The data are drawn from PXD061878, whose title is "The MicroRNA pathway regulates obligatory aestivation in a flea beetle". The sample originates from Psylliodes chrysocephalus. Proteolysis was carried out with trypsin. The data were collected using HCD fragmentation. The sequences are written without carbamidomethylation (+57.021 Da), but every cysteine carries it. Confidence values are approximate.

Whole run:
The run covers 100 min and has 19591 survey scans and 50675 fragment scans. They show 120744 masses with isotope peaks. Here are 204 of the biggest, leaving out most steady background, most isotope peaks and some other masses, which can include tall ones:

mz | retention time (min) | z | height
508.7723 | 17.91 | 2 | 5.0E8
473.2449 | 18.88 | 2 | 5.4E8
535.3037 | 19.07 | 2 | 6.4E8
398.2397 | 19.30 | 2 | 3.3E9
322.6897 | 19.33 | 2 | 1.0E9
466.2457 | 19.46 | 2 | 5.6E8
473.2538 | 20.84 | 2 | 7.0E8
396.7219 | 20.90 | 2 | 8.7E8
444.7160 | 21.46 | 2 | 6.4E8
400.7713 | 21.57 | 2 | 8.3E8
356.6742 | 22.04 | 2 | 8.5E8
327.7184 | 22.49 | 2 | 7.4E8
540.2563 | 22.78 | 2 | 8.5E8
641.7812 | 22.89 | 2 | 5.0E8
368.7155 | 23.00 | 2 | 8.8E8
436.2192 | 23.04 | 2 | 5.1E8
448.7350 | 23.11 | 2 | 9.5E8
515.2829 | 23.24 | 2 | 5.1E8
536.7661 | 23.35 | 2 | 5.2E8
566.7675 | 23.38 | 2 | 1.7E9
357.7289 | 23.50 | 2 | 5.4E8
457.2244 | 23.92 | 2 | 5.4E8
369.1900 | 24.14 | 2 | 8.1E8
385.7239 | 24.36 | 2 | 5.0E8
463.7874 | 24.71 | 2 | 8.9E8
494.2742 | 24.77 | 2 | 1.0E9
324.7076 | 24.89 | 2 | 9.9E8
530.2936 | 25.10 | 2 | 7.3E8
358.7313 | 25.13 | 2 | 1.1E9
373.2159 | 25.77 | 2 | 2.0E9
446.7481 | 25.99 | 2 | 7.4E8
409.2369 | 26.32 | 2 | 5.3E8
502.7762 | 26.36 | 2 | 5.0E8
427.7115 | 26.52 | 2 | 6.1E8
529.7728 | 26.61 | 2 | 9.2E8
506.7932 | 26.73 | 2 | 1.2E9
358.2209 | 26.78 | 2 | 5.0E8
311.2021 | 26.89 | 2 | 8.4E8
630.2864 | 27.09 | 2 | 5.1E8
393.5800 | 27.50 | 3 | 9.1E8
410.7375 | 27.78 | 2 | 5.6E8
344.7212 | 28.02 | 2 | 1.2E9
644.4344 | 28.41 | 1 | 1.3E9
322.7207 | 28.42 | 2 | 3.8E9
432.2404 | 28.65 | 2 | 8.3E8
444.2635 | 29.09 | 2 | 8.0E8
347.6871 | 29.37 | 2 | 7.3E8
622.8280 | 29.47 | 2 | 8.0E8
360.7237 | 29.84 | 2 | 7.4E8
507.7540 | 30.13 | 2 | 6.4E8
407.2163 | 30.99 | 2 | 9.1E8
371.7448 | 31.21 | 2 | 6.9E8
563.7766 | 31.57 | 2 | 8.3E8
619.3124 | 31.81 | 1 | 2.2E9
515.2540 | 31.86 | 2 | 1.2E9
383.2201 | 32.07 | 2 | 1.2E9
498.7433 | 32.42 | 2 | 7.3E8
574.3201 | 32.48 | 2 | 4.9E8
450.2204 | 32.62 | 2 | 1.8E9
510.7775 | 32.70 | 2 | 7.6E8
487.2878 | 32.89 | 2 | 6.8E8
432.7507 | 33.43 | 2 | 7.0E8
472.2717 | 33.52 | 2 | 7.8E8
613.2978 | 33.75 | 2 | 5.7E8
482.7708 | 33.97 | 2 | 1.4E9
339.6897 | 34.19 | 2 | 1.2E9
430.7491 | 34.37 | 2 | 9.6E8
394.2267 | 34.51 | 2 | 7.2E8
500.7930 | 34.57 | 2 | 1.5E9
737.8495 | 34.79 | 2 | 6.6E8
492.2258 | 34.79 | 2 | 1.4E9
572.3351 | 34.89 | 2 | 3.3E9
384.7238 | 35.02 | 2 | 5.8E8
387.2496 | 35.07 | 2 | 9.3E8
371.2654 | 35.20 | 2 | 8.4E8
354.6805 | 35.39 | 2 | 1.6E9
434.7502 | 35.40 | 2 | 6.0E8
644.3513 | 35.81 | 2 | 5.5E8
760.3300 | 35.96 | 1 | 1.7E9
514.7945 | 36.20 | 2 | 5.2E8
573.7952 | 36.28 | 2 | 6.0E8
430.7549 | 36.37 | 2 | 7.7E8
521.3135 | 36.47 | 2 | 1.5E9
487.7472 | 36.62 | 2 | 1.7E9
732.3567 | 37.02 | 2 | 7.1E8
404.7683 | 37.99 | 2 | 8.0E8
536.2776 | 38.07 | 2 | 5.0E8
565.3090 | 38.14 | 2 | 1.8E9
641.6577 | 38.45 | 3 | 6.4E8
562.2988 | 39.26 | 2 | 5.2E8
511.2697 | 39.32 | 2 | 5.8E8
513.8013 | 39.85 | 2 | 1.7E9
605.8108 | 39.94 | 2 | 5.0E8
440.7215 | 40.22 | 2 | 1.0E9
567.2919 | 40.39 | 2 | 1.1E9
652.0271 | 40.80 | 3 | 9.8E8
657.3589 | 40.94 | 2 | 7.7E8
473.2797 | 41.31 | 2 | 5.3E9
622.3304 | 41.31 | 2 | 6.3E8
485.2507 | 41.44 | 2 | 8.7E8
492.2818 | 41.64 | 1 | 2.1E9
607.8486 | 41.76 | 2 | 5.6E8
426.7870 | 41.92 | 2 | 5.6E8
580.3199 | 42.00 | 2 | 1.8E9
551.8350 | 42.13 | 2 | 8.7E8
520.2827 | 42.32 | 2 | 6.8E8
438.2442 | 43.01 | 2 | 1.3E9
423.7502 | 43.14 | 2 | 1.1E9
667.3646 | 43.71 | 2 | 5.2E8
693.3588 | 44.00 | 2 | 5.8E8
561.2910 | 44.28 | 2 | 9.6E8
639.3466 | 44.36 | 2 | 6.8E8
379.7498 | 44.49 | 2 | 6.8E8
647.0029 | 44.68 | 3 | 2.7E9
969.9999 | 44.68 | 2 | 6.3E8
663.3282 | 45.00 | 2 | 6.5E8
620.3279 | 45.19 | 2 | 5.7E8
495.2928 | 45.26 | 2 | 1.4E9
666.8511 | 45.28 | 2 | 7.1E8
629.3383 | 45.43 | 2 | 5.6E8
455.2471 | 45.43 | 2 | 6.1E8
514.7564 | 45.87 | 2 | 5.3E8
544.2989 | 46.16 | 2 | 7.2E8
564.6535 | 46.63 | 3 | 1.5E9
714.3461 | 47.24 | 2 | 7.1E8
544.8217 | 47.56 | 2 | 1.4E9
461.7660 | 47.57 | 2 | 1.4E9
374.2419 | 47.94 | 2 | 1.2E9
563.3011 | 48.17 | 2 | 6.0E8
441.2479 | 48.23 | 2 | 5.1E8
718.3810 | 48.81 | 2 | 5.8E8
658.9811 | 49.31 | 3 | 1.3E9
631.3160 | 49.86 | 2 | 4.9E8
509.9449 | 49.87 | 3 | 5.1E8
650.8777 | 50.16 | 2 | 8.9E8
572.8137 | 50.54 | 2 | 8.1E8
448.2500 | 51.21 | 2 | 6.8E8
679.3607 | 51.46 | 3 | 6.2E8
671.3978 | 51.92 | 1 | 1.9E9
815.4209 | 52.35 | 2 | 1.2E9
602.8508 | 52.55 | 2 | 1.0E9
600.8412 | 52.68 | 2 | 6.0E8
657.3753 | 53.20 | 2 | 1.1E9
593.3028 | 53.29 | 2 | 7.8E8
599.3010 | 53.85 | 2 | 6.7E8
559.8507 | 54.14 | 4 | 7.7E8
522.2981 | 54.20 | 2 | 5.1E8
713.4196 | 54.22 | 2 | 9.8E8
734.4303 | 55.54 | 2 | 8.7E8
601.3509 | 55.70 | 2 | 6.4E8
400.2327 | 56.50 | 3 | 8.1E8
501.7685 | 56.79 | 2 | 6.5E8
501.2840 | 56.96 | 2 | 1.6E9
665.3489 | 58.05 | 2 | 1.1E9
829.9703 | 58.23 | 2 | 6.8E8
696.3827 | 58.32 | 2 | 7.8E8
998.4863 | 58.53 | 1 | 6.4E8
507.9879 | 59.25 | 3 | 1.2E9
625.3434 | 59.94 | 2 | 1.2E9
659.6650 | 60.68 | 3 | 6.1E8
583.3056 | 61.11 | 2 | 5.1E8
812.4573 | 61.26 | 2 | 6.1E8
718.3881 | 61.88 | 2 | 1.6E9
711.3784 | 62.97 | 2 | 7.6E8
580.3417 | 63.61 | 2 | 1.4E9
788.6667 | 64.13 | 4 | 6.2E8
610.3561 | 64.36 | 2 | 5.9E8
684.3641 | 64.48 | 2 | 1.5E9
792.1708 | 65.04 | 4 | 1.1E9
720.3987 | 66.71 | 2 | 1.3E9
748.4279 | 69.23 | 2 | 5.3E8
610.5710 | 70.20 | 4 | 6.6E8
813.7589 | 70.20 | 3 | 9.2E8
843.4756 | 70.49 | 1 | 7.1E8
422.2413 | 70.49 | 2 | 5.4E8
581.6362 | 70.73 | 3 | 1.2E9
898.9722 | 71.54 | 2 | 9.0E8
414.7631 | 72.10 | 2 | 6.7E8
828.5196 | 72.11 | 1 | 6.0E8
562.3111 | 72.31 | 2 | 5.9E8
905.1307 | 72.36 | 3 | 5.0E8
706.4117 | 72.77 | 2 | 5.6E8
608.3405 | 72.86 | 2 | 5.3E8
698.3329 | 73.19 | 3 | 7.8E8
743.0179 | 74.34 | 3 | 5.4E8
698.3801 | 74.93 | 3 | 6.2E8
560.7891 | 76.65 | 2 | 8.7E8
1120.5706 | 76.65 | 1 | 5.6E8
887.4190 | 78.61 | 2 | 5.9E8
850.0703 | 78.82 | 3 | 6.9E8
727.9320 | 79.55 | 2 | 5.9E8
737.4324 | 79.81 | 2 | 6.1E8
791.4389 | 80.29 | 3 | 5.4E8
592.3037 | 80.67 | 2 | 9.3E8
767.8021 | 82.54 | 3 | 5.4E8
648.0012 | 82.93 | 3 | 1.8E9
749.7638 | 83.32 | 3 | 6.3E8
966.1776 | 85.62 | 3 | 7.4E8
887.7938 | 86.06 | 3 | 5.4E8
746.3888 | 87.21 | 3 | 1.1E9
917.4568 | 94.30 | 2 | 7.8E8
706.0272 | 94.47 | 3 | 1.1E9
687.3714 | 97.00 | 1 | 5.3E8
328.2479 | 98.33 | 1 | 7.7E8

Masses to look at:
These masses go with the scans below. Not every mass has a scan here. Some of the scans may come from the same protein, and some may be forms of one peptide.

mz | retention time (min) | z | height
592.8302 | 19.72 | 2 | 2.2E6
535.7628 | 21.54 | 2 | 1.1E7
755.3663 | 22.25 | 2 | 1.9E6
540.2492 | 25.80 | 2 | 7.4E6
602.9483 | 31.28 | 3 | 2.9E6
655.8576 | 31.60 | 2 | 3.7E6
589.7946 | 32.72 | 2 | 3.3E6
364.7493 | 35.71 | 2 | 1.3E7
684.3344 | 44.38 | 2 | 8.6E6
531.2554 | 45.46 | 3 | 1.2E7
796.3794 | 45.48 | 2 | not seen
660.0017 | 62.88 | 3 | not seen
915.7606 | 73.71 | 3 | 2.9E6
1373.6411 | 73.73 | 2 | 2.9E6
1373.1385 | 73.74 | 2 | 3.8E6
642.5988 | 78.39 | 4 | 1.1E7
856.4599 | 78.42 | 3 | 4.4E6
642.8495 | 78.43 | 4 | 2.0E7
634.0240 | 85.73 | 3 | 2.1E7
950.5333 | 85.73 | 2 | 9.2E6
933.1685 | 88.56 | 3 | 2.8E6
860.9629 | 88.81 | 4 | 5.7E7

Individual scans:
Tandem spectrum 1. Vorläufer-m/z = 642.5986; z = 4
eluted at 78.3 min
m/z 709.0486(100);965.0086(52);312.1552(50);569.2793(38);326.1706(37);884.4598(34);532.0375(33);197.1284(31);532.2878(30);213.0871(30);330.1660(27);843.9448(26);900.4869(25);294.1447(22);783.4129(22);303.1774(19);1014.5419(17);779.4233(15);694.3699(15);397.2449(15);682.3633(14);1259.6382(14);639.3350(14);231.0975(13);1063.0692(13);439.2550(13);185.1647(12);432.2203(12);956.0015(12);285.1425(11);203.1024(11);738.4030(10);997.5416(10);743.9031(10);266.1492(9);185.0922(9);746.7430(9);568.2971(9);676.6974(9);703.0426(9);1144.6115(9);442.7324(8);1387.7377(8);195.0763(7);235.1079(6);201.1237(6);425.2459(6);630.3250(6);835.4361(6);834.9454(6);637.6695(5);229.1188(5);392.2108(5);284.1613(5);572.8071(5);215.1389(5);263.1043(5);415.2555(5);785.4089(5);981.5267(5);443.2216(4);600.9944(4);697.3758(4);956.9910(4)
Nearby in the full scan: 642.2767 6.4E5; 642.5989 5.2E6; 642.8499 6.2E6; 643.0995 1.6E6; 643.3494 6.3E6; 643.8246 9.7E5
Matched peaks: 303.1774 [y2 +QR], 432.2203 [y3 +E], 569.2793 [y4 +H], 285.1425 [y4++], 682.3633 [y5 +I], 783.4129 [y6 +T], 392.2108 [y6++], 884.4598 [y7 +T], 442.7324 [y7++], 997.5416 [y8 +L], 1144.6115 [y9 +F], 572.8071 [y9++], 1259.6382 [y10 +D], 630.3250 [y10++], 1387.7377 [y11 +K], 694.3699 [y11++], 743.9031 [y12++ +V], 779.4233 [y13++ +A], 843.9448 [y14++ +E], 900.4869 [y15++ +I], 965.0086 [y16++ +E], 1014.5419 [y17++ +V], 676.6974 [y17+++], 1063.0692 [y18++ +P], 709.0486 [y18+++], 746.7430 [y19+++ +I], 231.0975 [b2 +ET], 330.1660 [b3 +V], 834.9454 [y14-H2O++], 835.4361 [y14-NH3++], 956.0015 [y16-H2O++], 213.0871 [b2-H2O], 312.1552 [b3-H2O], 203.1024 [a2], 197.1284 [int(PV)], 201.1237 [int(TV)], 215.1389 [int(LT)], 229.1188 [int(VE)], 235.1079 [int(DF-CO)], 263.1043 [int(DF)], 326.1706 [int(PVE)], 439.2550 [int(IPVE)], 568.2971 [int(PVEIE)], 639.3350 [int(PVEIEA)]
Candidate peptides:
- ETVIPVEIEAVKDFLTTIHEQR - very strong
Source protein: Ig-like domain-containing protein (PSYICH_LOCUS13317, A0A9P0D3B4)

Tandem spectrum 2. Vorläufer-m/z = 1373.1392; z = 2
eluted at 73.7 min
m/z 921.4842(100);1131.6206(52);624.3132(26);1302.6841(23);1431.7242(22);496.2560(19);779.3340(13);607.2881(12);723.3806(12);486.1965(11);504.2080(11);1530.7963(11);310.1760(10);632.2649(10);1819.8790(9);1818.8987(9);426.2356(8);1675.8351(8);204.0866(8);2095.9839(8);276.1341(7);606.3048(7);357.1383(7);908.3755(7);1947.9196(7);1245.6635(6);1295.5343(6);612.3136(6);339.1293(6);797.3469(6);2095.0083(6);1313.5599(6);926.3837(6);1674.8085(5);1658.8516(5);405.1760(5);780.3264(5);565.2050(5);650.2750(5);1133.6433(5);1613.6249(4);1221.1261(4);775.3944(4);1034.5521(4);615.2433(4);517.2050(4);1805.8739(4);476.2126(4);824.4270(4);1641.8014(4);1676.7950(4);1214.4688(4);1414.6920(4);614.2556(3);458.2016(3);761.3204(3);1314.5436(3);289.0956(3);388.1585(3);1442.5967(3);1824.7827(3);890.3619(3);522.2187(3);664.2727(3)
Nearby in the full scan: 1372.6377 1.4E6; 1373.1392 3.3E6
Matched peaks: 310.1760 [y2 +YK], 496.2560 [y3 +W], 624.3132 [y4 +Q], 723.3806 [y5 +V], 824.4270 [y6 +T], 921.4842 [y7 +P], 1034.5521 [y8 +L], 1131.6206 [y9 +P], 1245.6635 [y10 +N], 1302.6841 [y11 +G], 1431.7242 [y12 +E], 1530.7963 [y13 +V], 1658.8516 [y14 +Q], 1818.8987 [y15 +C], 1947.9196 [y16 +E], 2095.0083 [y17 +F], 522.2187 [b5], 650.2750 [b6 +Q], 797.3469 [b7 +F], 926.3837 [b8 +E], 1214.4688 [b10 +CQ], 1313.5599 [b11 +V], 1442.5967 [b12 +E], 606.3048 [y4-H2O], 607.2881 [y4-NH3], 1414.6920 [y12-NH3], 357.1383 [b4-H2O], 504.2080 [b5-H2O], 632.2649 [b6-H2O], 779.3340 [b7-H2O], 780.3264 [b7-NH3], 908.3755 [b8-H2O], 1295.5343 [b11-H2O], 276.1341 [int(FQ)], 289.0956 [int(CQ)], 405.1760 [int(QFE)], 426.2356 [int(PTVQ)], 517.2050 [int(ECQV)], 565.2050 [int(QFEC)], 612.3136 [int(PTVQW)]
Candidate peptides:
- EGSTFQFECQVEGNPLPTVQWYK via the M+1 peak - very strong
Source protein: Ig-like domain-containing protein (PSYICH_LOCUS13317, A0A9P0D3B4)

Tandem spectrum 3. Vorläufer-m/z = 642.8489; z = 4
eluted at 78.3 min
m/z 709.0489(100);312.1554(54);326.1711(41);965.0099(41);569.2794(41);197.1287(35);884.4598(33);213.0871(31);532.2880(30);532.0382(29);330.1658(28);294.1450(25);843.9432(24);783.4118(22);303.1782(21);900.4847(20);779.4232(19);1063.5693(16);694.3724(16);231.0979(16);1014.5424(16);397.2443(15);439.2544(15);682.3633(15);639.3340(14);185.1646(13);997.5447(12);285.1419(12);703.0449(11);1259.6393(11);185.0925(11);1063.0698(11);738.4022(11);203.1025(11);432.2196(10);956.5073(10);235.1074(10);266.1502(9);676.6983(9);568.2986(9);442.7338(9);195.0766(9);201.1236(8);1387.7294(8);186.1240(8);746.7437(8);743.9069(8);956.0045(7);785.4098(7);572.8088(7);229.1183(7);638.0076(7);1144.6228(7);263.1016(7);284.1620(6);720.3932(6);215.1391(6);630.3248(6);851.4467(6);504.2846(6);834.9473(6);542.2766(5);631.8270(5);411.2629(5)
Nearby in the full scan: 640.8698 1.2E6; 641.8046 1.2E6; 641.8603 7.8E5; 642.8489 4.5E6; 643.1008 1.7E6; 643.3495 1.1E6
Matched peaks: 303.1782 [y2 +QR], 432.2196 [y3 +E], 569.2794 [y4 +H], 285.1419 [y4++], 682.3633 [y5 +I], 783.4118 [y6 +T], 884.4598 [y7 +T], 442.7338 [y7++], 997.5447 [y8 +L], 1144.6228 [y9 +F], 572.8088 [y9++], 1259.6393 [y10 +D], 630.3248 [y10++], 1387.7294 [y11 +K], 694.3724 [y11++], 743.9069 [y12++ +V], 779.4232 [y13++ +A], 843.9432 [y14++ +E], 900.4847 [y15++ +I], 965.0099 [y16++ +E], 1014.5424 [y17++ +V], 676.6983 [y17+++], 1063.0698 [y18++ +P], 709.0489 [y18+++], 746.7437 [y19+++ +I], 231.0979 [b2 +ET], 330.1658 [b3 +V], 834.9473 [y14-H2O++], 956.0045 [y16-H2O++], 213.0871 [b2-H2O], 312.1554 [b3-H2O], 1063.5693 [b10-H2O], 203.1025 [a2], 197.1287 [int(PV)], 201.1236 [int(TV)], 215.1391 [int(LT)], 229.1183 [int(VE)], 235.1074 [int(DF-CO)], 263.1016 [int(DF)], 326.1711 [int(PVE)], 411.2629 [int(TVIP)], 439.2544 [int(IPVE)], 504.2846 [int(KDFL)], 568.2986 [int(PVEIE)], 639.3340 [int(PVEIEA)], 956.5073 [y16-H2O++ M+1]
Candidate peptides:
- ETVIPVEIEAVKDFLTTIHEQR via the M+1 peak - very strong
Source protein: Ig-like domain-containing protein (PSYICH_LOCUS13317, A0A9P0D3B4)

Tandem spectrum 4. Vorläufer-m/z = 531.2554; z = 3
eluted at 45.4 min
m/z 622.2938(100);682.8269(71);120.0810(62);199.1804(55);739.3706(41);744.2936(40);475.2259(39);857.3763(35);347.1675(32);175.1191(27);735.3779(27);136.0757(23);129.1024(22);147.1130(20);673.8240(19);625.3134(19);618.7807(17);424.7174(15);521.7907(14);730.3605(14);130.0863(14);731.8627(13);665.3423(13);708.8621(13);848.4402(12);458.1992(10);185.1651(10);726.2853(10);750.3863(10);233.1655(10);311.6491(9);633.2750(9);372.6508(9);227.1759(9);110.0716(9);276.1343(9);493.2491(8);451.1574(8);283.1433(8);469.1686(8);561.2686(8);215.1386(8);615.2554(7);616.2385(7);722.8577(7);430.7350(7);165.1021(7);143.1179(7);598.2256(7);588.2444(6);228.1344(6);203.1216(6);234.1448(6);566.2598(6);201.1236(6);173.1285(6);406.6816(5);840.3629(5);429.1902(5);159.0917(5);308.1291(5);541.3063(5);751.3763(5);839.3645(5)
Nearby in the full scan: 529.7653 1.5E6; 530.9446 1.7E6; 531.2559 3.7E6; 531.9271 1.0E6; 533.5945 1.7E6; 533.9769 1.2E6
Matched peaks: 175.1191 [y1 +R], 347.1675 [y3 +GD], 475.2259 [y4 +Q], 622.2938 [y5 +F], 311.6491 [y5++], 735.3779 [y6 +L], 731.8627 [y12++], 469.1686 [b4], 616.2385 [b5 +F], 744.2936 [b6 +Q], 372.6508 [b6++], 857.3763 [b7 +L], 429.1902 [b7++], 458.1992 [y4-NH3], 722.8577 [y12-H2O++], 451.1574 [b4-H2O], 598.2256 [b5-H2O], 726.2853 [b6-H2O], 839.3645 [b7-H2O], 588.2444 [a5], 199.1804 [int(LL-CO)], 227.1759 [int(LL)], 276.1343 [int(FQ)], 110.0716 [Imm-H], 120.0810 [Imm-F], 840.3629 [b7-H2O M+1]
Candidate peptides:
- ESHDFQLLFQGDR - very strong
Source protein: Ig-like domain-containing protein (PSYICH_LOCUS13317, A0A9P0D3B4)

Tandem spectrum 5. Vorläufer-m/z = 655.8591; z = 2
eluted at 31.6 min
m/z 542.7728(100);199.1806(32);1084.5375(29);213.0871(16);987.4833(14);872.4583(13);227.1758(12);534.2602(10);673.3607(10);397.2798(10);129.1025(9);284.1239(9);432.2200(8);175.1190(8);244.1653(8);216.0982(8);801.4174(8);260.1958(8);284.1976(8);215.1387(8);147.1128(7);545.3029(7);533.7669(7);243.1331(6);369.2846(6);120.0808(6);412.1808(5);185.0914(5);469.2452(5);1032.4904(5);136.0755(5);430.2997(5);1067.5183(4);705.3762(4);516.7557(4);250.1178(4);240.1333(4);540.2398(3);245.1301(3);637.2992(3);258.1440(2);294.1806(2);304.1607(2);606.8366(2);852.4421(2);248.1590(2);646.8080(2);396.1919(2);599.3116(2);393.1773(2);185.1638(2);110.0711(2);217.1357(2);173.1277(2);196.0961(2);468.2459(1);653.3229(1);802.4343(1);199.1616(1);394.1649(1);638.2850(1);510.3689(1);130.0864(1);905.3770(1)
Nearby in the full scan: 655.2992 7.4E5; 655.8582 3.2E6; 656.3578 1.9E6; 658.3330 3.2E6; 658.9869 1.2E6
Matched peaks: 175.1190 [y1 +R], 304.1607 [y2 +E], 432.2200 [y3 +Q], 545.3029 [y4 +L], 673.3607 [y5 +Q], 801.4174 [y6 +Q], 872.4583 [y7 +A], 987.4833 [y8 +D], 1084.5375 [y9 +P], 542.7728 [y9++], 599.3116 [y10++ +L], 227.1758 [b2 +LL], 1067.5183 [y9-NH3], 533.7669 [y9-H2O++], 534.2602 [y9-NH3++], 199.1806 [a2], 185.0914 [int(PD-CO)], 213.0871 [int(PD)], 284.1239 [int(PDA)], 412.1808 [int(PDAQ)], 540.2398 [int(PDAQQ)], 653.3229 [int(PDAQQL)]
Candidate peptides:
- LLPDAQQLQER - very strong
Source protein: Ig-like domain-containing protein (PSYICH_LOCUS13317, A0A9P0D3B4)

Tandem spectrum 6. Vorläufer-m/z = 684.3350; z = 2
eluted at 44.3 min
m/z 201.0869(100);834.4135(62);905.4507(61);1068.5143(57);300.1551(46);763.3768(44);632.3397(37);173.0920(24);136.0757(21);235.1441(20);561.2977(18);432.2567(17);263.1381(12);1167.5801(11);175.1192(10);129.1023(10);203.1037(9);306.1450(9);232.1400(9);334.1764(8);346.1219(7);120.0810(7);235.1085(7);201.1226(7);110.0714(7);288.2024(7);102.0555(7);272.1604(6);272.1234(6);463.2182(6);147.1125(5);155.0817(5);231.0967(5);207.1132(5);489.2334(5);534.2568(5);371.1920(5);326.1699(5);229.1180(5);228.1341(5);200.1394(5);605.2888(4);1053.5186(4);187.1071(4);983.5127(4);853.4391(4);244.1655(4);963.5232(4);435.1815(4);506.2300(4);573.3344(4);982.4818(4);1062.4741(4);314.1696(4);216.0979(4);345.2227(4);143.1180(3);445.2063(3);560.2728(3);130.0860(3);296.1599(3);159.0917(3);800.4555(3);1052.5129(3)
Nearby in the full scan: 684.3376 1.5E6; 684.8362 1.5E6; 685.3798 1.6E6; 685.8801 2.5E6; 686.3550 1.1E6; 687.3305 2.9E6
Matched peaks: 175.1192 [y1 +R], 232.1400 [y2 +G], 345.2227 [y3 +L], 432.2567 [y4 +S], 561.2977 [y5 +E], 632.3397 [y6 +A], 763.3768 [y7 +M], 834.4135 [y8 +A], 905.4507 [y9 +A], 1068.5143 [y10 +Y], 1167.5801 [y11 +V], 201.0869 [b2 +AE], 300.1551 [b3 +V], 463.2182 [b4 +Y], 534.2568 [b5 +A], 605.2888 [b6 +A], 445.2063 [b4-H2O], 173.0920 [a2], 272.1604 [a3], 201.1226 [int(SL)], 207.1132 [int(YA-CO)], 229.1180 [int(EV)], 235.1085 [int(YA)], 235.1441 [int(VY-CO)], 263.1381 [int(VY)], 306.1450 [int(YAA)], 334.1764 [int(VYA)], 102.0555 [Imm-E], 136.0757 [Imm-Y]
Candidate peptides:
- AEVYAAMAESLGR - very strong
Source protein: Ig-like domain-containing protein (PSYICH_LOCUS13317, A0A9P0D3B4)

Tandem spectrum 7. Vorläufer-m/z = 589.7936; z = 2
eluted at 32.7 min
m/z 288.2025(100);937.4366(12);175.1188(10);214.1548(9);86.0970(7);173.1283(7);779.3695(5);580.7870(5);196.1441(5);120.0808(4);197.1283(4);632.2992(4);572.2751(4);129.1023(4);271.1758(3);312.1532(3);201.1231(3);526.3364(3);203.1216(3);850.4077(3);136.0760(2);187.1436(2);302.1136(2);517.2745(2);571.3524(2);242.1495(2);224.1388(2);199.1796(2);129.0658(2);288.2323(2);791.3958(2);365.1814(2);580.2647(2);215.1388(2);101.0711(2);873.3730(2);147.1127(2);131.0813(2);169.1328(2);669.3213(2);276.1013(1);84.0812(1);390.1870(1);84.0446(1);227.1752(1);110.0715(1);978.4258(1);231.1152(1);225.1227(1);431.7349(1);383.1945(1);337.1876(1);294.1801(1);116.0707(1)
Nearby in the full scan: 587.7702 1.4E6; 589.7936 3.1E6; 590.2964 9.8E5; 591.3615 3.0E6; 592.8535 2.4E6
Matched peaks: 175.1188 [y1 +R], 288.2025 [y2 +L], 517.2745 [y4 +ND], 632.2992 [y5 +D], 779.3695 [y6 +F], 390.1870 [y6++], 850.4077 [y7 +A], 937.4366 [y8 +S], 242.1495 [b2 +QI], 271.1758 [y2-NH3], 224.1388 [b2-H2O], 225.1227 [b2-NH3], 312.1532 [b3-NH3], 383.1945 [b4-NH3], 873.3730 [b8-H2O], 101.0711 [a1], 214.1548 [a2], 580.7870 [prec-H2O++], 173.1283 [int(IS-CO)], 201.1231 [int(IS)], 84.0446 [Imm-Q-NH3], 86.0970 [Imm-L/I], 120.0808 [Imm-F]
Candidate peptides:
- QISAFDNDLR - very strong
Source protein: Ig-like domain-containing protein (PSYICH_LOCUS13317, A0A9P0D3B4)

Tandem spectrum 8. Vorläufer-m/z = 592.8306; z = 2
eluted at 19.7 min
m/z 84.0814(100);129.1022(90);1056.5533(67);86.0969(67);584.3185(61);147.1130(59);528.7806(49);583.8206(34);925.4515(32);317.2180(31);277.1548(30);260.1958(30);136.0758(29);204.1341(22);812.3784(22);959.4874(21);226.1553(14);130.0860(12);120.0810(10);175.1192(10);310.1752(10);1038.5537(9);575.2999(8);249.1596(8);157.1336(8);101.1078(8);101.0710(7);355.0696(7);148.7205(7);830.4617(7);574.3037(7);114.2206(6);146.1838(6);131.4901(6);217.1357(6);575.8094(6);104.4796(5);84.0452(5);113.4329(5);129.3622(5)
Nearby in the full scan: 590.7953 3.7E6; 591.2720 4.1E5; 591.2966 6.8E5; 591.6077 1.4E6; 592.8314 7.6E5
Matched peaks: 147.1130 [y1 +K], 260.1958 [y2 +L], 830.4617 [y7], 959.4874 [y8 +E], 1056.5533 [y9 +P], 528.7806 [y9++], 226.1553 [b2 +KP], 812.3784 [b7], 925.4515 [b8 +L], 1038.5537 [b9 +L], 129.1022 [y1-H2O], 130.0860 [y1-NH3], 101.1078 [a1], 583.8206 [prec-H2O++], 584.3185 [prec-NH3++], 84.0452 [Imm-E-H2O], 84.0814 [Imm-K-NH3], 86.0969 [Imm-L/I], 101.0710 [Imm-Q]
Candidate peptides:
- KPEEAEQLLK - very strong
Source protein: Ig-like domain-containing protein (PSYICH_LOCUS13317, A0A9P0D3B4)

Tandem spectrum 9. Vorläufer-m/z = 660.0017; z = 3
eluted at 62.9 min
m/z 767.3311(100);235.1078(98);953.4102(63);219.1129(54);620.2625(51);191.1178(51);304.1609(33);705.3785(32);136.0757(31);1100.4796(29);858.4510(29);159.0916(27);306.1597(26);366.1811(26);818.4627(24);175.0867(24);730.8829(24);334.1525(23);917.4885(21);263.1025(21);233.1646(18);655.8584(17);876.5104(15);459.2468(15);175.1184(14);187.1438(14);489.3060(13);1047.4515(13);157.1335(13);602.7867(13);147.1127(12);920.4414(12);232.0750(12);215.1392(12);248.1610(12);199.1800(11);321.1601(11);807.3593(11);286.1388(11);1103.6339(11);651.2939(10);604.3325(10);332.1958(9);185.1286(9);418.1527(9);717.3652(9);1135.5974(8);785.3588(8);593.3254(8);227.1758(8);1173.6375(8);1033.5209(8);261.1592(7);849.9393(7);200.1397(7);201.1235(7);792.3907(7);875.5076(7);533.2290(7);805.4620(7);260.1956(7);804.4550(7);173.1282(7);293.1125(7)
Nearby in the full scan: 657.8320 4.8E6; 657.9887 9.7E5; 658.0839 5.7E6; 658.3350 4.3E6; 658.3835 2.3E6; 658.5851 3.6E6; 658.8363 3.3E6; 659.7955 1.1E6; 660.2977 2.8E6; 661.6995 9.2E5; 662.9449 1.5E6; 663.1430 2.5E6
Matched peaks: 147.1127 [y1 +K], 248.1610 [y2 +T], 489.3060 [y4 +LQ], 604.3325 [y5 +D], 705.3785 [y6 +T], 818.4627 [y7 +L], 1173.6375 [y10 +NQL], 655.8584 [y11++ +H], 858.4510 [y14++ +YEL], 263.1025 [b2 +DF], 1047.4515 [b8], 849.9393 [y14-NH3++], 235.1078 [a2], 136.0757 [Imm-Y]
Candidate peptides:
- DFYELHNQLLTDLQTK - very strong
Source protein: Ig-like domain-containing protein (PSYICH_LOCUS13317, A0A9P0D3B4)

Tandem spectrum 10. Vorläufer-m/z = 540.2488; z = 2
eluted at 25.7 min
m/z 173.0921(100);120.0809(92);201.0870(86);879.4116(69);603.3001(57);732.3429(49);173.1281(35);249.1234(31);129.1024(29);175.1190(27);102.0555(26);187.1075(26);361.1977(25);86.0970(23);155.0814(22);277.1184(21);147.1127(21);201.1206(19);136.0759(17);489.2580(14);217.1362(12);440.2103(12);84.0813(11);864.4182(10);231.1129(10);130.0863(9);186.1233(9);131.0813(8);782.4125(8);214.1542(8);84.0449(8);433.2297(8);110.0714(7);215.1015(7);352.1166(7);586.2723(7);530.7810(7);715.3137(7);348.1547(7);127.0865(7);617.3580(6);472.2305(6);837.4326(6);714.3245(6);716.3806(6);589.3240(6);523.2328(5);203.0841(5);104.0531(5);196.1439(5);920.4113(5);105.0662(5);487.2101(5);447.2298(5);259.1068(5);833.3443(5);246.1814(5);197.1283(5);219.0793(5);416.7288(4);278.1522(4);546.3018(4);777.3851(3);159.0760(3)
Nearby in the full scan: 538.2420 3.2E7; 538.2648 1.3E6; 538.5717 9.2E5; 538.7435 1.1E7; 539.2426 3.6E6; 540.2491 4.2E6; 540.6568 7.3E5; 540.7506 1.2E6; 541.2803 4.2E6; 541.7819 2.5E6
Matched peaks: 175.1190 [y1 +R], 361.1977 [y2 +W], 489.2580 [y3 +Q], 603.3001 [y4 +N], 732.3429 [y5 +E], 879.4116 [y6 +F], 440.2103 [y6++], 201.0870 [b2 +AE], 348.1547 [b3 +F], 472.2305 [y3-NH3], 586.2723 [y4-NH3], 715.3137 [y5-NH3], 173.0921 [a2], 249.1234 [int(EF-CO)], 259.1068 [int(EF-H2O)], 277.1184 [int(EF)], 84.0449 [Imm-E-H2O], 102.0555 [Imm-E], 120.0809 [Imm-F]
Candidate peptides:
- AEFENQWR - very strong
Source protein: Ig-like domain-containing protein (PSYICH_LOCUS13317, A0A9P0D3B4)

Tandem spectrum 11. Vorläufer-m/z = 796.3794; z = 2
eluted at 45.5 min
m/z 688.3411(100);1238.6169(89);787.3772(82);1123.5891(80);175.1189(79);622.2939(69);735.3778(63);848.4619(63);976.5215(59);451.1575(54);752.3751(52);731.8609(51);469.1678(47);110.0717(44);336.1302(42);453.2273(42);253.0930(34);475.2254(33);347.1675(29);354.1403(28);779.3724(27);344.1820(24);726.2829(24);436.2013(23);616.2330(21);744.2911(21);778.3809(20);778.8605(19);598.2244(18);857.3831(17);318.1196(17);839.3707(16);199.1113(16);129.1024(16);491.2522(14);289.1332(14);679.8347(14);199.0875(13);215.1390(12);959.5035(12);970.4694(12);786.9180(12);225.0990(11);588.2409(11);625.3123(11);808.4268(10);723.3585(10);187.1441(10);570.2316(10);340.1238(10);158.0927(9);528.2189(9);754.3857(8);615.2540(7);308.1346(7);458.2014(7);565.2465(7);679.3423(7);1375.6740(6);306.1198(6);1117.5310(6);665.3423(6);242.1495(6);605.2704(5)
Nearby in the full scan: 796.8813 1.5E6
Same neutral mass as scan 4, at another charge and at about the same time. Recurring here: that scan's b6, b7, y1, y3, y4, y5, y6 and y12++.
Matched peaks: 175.1189 [y1 +R], 347.1675 [y3 +GD], 475.2254 [y4 +Q], 622.2939 [y5 +F], 735.3778 [y6 +L], 848.4619 [y7 +L], 976.5215 [y8 +Q], 1123.5891 [y9 +F], 1238.6169 [y10 +D], 1375.6740 [y11 +H], 688.3411 [y11++], 731.8609 [y12++ +S], 354.1403 [b3 +ESH], 469.1678 [b4 +D], 616.2330 [b5 +F], 744.2911 [b6 +Q], 857.3831 [b7 +L], 970.4694 [b8 +L], 1117.5310 [b9 +F], 158.0927 [y1-NH3], 458.2014 [y4-NH3], 605.2704 [y5-NH3], 679.3423 [y11-H2O++], 679.8347 [y11-NH3++], 336.1302 [b3-H2O], 451.1575 [b4-H2O], 598.2244 [b5-H2O], 726.2829 [b6-H2O], 839.3707 [b7-H2O], 588.2409 [a5], 787.3772 [prec-H2O++], 225.0990 [int(SH)], 242.1495 [int(QL)], 253.0930 [int(HD)], 340.1238 [int(SHD)], 528.2189 [int(HDFQ)], 110.0717 [Imm-H]
Candidate peptides:
- ESHDFQLLFQGDR - very strong
Source protein: Ig-like domain-containing protein (PSYICH_LOCUS13317, A0A9P0D3B4)

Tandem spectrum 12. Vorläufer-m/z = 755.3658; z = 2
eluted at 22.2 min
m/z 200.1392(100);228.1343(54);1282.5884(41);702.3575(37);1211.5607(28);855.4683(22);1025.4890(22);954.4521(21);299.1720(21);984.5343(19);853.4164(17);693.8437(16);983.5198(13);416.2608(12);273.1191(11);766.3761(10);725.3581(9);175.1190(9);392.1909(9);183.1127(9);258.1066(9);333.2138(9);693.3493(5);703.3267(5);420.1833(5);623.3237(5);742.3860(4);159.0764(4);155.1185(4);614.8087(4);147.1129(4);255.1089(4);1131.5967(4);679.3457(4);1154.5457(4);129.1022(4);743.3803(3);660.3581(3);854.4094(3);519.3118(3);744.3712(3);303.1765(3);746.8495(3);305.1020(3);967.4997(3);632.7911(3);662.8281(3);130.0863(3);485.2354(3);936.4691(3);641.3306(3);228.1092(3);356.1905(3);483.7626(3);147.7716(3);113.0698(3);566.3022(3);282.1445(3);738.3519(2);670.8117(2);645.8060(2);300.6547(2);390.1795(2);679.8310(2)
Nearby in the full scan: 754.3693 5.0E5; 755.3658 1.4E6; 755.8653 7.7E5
Matched peaks: 147.1129 [y1 +K], 333.2138 [y3 +SV], 519.3118 [y5 +SV], 679.3457 [y6 +C], 766.3761 [y7 +S], 853.4164 [y8 +S], 954.4521 [y9 +T], 1025.4890 [y10 +A], 1154.5457 [y11 +E], 1211.5607 [y12 +G], 1282.5884 [y13 +A], 228.1343 [b2 +NI], 299.1720 [b3 +A], 356.1905 [b4 +G], 485.2354 [b5 +E], 129.1022 [y1-H2O], 130.0863 [y1-NH3], 632.7911 [y13-H2O++], 282.1445 [b3-NH3], 200.1392 [a2], 746.8495 [prec-NH3++], 258.1066 [int(AGE)]
Candidate peptides:
- NIAGEATSSCSVSVK - very strong
Source protein: Ig-like domain-containing protein (PSYICH_LOCUS13317, A0A9P0D3B4)

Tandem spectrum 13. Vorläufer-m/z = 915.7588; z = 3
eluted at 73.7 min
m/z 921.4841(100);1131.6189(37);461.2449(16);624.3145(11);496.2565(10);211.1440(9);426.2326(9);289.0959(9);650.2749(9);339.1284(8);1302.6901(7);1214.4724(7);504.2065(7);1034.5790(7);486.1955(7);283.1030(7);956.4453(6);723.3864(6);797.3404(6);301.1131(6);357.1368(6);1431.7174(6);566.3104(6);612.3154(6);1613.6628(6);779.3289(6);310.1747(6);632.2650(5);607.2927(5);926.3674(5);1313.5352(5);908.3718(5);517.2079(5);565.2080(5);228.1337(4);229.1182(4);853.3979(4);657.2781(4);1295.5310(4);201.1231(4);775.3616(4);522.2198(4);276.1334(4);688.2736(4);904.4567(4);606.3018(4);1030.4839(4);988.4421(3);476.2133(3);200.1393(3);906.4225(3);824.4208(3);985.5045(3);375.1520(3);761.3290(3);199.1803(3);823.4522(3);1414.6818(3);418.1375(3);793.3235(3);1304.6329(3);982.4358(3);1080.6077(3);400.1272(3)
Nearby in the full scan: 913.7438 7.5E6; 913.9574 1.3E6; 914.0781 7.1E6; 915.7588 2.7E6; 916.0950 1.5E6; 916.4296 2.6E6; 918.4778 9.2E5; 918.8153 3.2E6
Matched peaks: 310.1747 [y2 +YK], 496.2565 [y3 +W], 624.3145 [y4 +Q], 723.3864 [y5 +V], 824.4208 [y6 +T], 921.4841 [y7 +P], 461.2449 [y7++], 1034.5790 [y8 +L], 1131.6189 [y9 +P], 566.3104 [y9++], 1302.6901 [y11 +GN], 1431.7174 [y12 +E], 375.1520 [b4], 522.2198 [b5 +F], 650.2749 [b6 +Q], 797.3404 [b7 +F], 1214.4724 [b10 +ECQ], 1313.5352 [b11 +V], 1613.6628 [b14 +EGN], 606.3018 [y4-H2O], 607.2927 [y4-NH3], 904.4567 [y7-NH3], 1414.6818 [y12-NH3], 357.1368 [b4-H2O], 504.2065 [b5-H2O], 632.2650 [b6-H2O], 779.3289 [b7-H2O], 908.3718 [b8-H2O], 1295.5310 [b11-H2O], 200.1393 [int(QV-CO)], 201.1231 [int(TV)], 211.1440 [int(PL)], 228.1337 [int(QV)], 229.1182 [int(VE)], 276.1334 [int(FQ)], 283.1030 [int(EGN-H2O)], 289.0959 [int(CQ)], 301.1131 [int(EGN)], 400.1272 [int(ECQ-H2O)], 418.1375 [int(ECQ)], 426.2326 [int(PTVQ)], 517.2079 [int(ECQV)], 565.2080 [int(QFEC)], 612.3154 [int(PTVQW)]
Candidate peptides:
- EGSTFQFECQVEGNPLPTVQWYK via the M+1 peak - very strong
Source protein: Ig-like domain-containing protein (PSYICH_LOCUS13317, A0A9P0D3B4)

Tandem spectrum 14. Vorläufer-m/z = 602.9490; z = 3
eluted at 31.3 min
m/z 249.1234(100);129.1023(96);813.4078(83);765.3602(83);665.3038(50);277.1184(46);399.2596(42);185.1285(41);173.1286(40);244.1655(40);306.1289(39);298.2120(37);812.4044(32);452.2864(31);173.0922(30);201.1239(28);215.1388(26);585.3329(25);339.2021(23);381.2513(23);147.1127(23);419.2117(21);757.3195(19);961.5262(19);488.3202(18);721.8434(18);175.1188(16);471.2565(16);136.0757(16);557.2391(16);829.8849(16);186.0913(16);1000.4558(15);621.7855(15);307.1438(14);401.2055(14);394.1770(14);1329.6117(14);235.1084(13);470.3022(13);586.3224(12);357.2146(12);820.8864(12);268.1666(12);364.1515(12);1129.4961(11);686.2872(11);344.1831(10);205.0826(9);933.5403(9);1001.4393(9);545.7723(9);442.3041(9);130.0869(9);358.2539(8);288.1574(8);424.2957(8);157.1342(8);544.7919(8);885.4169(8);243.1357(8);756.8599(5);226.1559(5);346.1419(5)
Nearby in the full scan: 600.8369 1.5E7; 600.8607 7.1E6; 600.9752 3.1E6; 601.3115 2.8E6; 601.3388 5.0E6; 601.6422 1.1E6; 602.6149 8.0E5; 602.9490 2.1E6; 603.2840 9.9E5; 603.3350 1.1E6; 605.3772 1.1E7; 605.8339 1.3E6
Matched peaks: 147.1127 [y1 +K], 307.1438 [y2 +C], 394.1770 [y3 +S], 557.2391 [y4 +Y], 686.2872 [y5 +E], 757.3195 [y6 +A], 885.4169 [y7 +K], 1000.4558 [y8 +D], 1129.4961 [y9 +E], 621.7855 [y10++ +L], 1329.6117 [y11 +S], 665.3038 [y11++], 721.8434 [y12++ +L], 765.3602 [y13++ +S], 829.8849 [y14++ +E], 277.1184 [b2 +FE], 364.1515 [b3 +S], 129.1023 [y1-H2O], 130.0869 [y1-NH3], 756.8599 [y13-NH3++], 820.8864 [y14-H2O++], 346.1419 [b3-H2O], 249.1234 [a2], 288.1574 [int(SLS)], 136.0757 [Imm-Y]
Candidate peptides:
- FESLSLEDKAEYSCK via the M+1 peak - very strong
Source protein: Ig-like domain-containing protein (PSYICH_LOCUS13317, A0A9P0D3B4)

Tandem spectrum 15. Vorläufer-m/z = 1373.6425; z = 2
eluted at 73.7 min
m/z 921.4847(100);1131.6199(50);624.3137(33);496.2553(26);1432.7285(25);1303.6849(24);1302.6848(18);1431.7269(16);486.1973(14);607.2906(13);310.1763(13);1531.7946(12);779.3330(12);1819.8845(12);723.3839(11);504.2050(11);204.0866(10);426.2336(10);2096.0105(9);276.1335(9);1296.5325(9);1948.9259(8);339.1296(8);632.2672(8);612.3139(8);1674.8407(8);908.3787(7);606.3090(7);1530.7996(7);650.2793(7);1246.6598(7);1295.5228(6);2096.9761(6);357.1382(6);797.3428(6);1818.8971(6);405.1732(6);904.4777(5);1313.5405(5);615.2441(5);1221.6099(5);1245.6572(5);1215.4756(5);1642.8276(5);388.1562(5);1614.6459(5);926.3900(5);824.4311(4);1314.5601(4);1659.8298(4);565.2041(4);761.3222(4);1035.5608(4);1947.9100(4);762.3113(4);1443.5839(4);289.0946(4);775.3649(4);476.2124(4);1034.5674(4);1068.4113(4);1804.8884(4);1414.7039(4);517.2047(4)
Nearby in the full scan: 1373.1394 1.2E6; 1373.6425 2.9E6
Matched peaks: 310.1763 [y2 +YK], 496.2553 [y3 +W], 624.3137 [y4 +Q], 723.3839 [y5 +V], 824.4311 [y6 +T], 921.4847 [y7 +P], 1034.5674 [y8 +L], 1131.6199 [y9 +P], 1245.6572 [y10 +N], 1302.6848 [y11 +G], 1431.7269 [y12 +E], 1530.7996 [y13 +V], 1818.8971 [y15 +CQ], 650.2793 [b6], 797.3428 [b7 +F], 926.3900 [b8 +E], 1313.5405 [b11 +CQV], 607.2906 [y4-NH3], 1414.7039 [y12-NH3], 357.1382 [b4-H2O], 504.2050 [b5-H2O], 632.2672 [b6-H2O], 779.3330 [b7-H2O], 908.3787 [b8-H2O], 1068.4113 [b9-H2O], 1296.5325 [b11-NH3], 276.1335 [int(FQ)], 289.0946 [int(CQ)], 426.2336 [int(PTVQ)], 517.2047 [int(ECQV)], 565.2041 [int(QFEC)], 612.3139 [int(PTVQW)], 1246.6598 [y10 M+1], 1303.6849 [y11 M+1], 1432.7285 [y12 M+1], 1531.7946 [y13 M+1]
Candidate peptides:
- EGSTFQFECQVEGNPLPTVQWYK via the M+2 peak - moderate
- EGSTFQFECQVEGN(deam)PLPTVQWYK via the M+1 peak - very weak
- EGSTFQFECQ(deam)VEGNPLPTVQWYK via the M+1 peak - very weak
The extra dalton could be deamidation or an isotope peak.
Source protein: Ig-like domain-containing protein (PSYICH_LOCUS13317, A0A9P0D3B4)

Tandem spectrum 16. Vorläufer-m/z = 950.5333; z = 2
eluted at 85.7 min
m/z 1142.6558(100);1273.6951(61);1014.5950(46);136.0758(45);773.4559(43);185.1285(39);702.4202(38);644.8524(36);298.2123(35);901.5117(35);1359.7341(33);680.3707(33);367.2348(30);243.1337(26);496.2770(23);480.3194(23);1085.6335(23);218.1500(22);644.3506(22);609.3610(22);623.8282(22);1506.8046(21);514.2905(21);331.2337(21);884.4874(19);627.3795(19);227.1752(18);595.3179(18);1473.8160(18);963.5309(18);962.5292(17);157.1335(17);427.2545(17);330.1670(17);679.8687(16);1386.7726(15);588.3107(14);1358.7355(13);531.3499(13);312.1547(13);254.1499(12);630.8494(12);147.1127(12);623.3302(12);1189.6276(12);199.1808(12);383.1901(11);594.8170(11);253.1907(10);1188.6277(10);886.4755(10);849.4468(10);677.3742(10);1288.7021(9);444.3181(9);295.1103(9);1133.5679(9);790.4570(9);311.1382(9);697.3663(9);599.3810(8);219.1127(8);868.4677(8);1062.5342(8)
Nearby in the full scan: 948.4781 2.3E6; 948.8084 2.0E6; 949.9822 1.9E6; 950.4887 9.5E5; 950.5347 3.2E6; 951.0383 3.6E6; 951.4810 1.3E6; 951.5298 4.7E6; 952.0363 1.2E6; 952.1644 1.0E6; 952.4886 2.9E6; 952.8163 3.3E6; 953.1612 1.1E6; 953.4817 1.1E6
Matched peaks: 147.1127 [y1 +K], 218.1500 [y2 +A], 331.2337 [y3 +L], 444.3181 [y4 +L], 531.3499 [y5 +S], 702.4202 [y7 +GN], 773.4559 [y8 +A], 901.5117 [y9 +Q], 1014.5950 [y10 +L], 1085.6335 [y11 +A], 1142.6558 [y12 +G], 1273.6951 [y13 +M], 1386.7726 [y14 +L], 1473.8160 [y15 +S], 185.1285 [b2 +AL], 298.2123 [b3 +L], 427.2545 [b4 +E], 514.2905 [b5 +S], 627.3795 [b6 +L], 886.4755 [b9 +MGA], 884.4874 [y9-NH3], 496.2770 [b5-H2O], 609.3610 [b6-H2O], 868.4677 [b9-H2O], 157.1335 [a2], 599.3810 [a6], 199.1808 [int(LL-CO)], 227.1752 [int(LL)], 243.1337 [int(LE)], 312.1547 [int(LES-H2O)], 330.1670 [int(LES)]
Candidate peptides:
- ALLESLMGALQAGNSLLAK - very strong
Source protein: Ig-like domain-containing protein (PSYICH_LOCUS13317, A0A9P0D3B4)

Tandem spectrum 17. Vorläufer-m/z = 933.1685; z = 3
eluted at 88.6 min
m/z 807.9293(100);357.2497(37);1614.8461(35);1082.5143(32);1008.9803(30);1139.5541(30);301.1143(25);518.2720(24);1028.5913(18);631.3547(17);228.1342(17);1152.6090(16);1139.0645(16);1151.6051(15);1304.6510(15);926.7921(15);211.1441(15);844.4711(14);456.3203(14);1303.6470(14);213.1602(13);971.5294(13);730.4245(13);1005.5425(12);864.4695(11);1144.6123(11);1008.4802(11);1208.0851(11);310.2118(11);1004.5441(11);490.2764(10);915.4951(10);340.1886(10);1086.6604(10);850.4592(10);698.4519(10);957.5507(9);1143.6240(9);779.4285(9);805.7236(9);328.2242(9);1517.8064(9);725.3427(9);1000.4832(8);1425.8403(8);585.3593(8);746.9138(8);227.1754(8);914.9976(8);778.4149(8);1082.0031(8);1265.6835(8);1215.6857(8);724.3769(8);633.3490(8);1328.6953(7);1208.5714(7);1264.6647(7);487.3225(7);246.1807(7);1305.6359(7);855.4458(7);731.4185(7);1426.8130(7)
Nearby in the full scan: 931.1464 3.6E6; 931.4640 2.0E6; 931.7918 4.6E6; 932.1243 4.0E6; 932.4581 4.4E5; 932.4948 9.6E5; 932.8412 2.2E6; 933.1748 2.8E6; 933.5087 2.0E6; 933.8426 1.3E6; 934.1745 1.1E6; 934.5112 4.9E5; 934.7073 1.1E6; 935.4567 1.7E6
Matched peaks: 1517.8064 [y12], 1614.8461 [y13 +P], 807.9293 [y13++], 864.4695 [y14++ +L], 914.9976 [y15++ +T], 971.5294 [y16++ +L], 301.1143 [b3 +GNE], 725.3427 [b7-H2O], 310.2118 [int(TLL-H2O)], 328.2242 [int(TLL)], 915.4951 [y15++ M+1]
Candidate peptides:
- GNEIN(deam)TLLLTLPPILEYLEDNQRK - moderate
Source protein: Ig-like domain-containing protein (PSYICH_LOCUS13317, A0A9P0D3B4), if the peptide is right

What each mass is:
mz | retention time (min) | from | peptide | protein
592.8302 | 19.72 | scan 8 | KPEEAEQLLK | Ig-like domain-containing protein (A0A9P0D3B4)
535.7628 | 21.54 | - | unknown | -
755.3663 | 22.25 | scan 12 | NIAGEATSSCSVSVK | Ig-like domain-containing protein (A0A9P0D3B4)
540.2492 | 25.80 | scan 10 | AEFENQWR | Ig-like domain-containing protein (A0A9P0D3B4)
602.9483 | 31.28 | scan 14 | FESLSLEDKAEYSCK via the M+1 peak | Ig-like domain-containing protein (A0A9P0D3B4)
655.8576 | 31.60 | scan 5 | LLPDAQQLQER | Ig-like domain-containing protein (A0A9P0D3B4)
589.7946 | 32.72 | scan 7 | QISAFDNDLR | Ig-like domain-containing protein (A0A9P0D3B4)
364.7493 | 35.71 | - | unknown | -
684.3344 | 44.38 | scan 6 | AEVYAAMAESLGR | Ig-like domain-containing protein (A0A9P0D3B4)
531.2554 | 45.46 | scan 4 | ESHDFQLLFQGDR | Ig-like domain-containing protein (A0A9P0D3B4)
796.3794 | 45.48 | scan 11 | ESHDFQLLFQGDR | Ig-like domain-containing protein (A0A9P0D3B4)
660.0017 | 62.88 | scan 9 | DFYELHNQLLTDLQTK | Ig-like domain-containing protein (A0A9P0D3B4)
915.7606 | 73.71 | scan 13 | EGSTFQFECQVEGNPLPTVQWYK via the M+1 peak | Ig-like domain-containing protein (A0A9P0D3B4)
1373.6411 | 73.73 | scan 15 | EGSTFQFECQVEGNPLPTVQWYK via the M+2 peak (uncertain) | Ig-like domain-containing protein (A0A9P0D3B4)
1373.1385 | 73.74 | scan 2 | EGSTFQFECQVEGNPLPTVQWYK via the M+1 peak | Ig-like domain-containing protein (A0A9P0D3B4)
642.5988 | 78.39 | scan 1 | ETVIPVEIEAVKDFLTTIHEQR | Ig-like domain-containing protein (A0A9P0D3B4)
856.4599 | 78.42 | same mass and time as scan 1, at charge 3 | ETVIPVEIEAVKDFLTTIHEQR | Ig-like domain-containing protein (A0A9P0D3B4)
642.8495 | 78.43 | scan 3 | ETVIPVEIEAVKDFLTTIHEQR via the M+1 peak | Ig-like domain-containing protein (A0A9P0D3B4)
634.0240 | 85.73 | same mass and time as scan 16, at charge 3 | ALLESLMGALQAGNSLLAK | Ig-like domain-containing protein (A0A9P0D3B4)
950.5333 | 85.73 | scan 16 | ALLESLMGALQAGNSLLAK | Ig-like domain-containing protein (A0A9P0D3B4)
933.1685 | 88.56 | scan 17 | GNEIN(deam)TLLLTLPPILEYLEDNQRK (uncertain) | Ig-like domain-containing protein (A0A9P0D3B4), if the peptide is right
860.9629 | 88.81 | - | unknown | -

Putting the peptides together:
- Scans 1, 2, 3, 4, 5, 6, 7, 8, 9, 10, 11, 12, 13, 14, 15 and 16: 12 peptides of Ig-like domain-containing protein (PSYICH_LOCUS13317, A0A9P0D3B4). These scans cover residues 240-252, 294-315, 317-335, 438-448, 639-654, 1017-1024, 1035-1044, 1174-1183, 1584-1606, 1630-1644, 1745-1759 and 1822-1834 of its 3913 residues. Scan 17 may belong here too.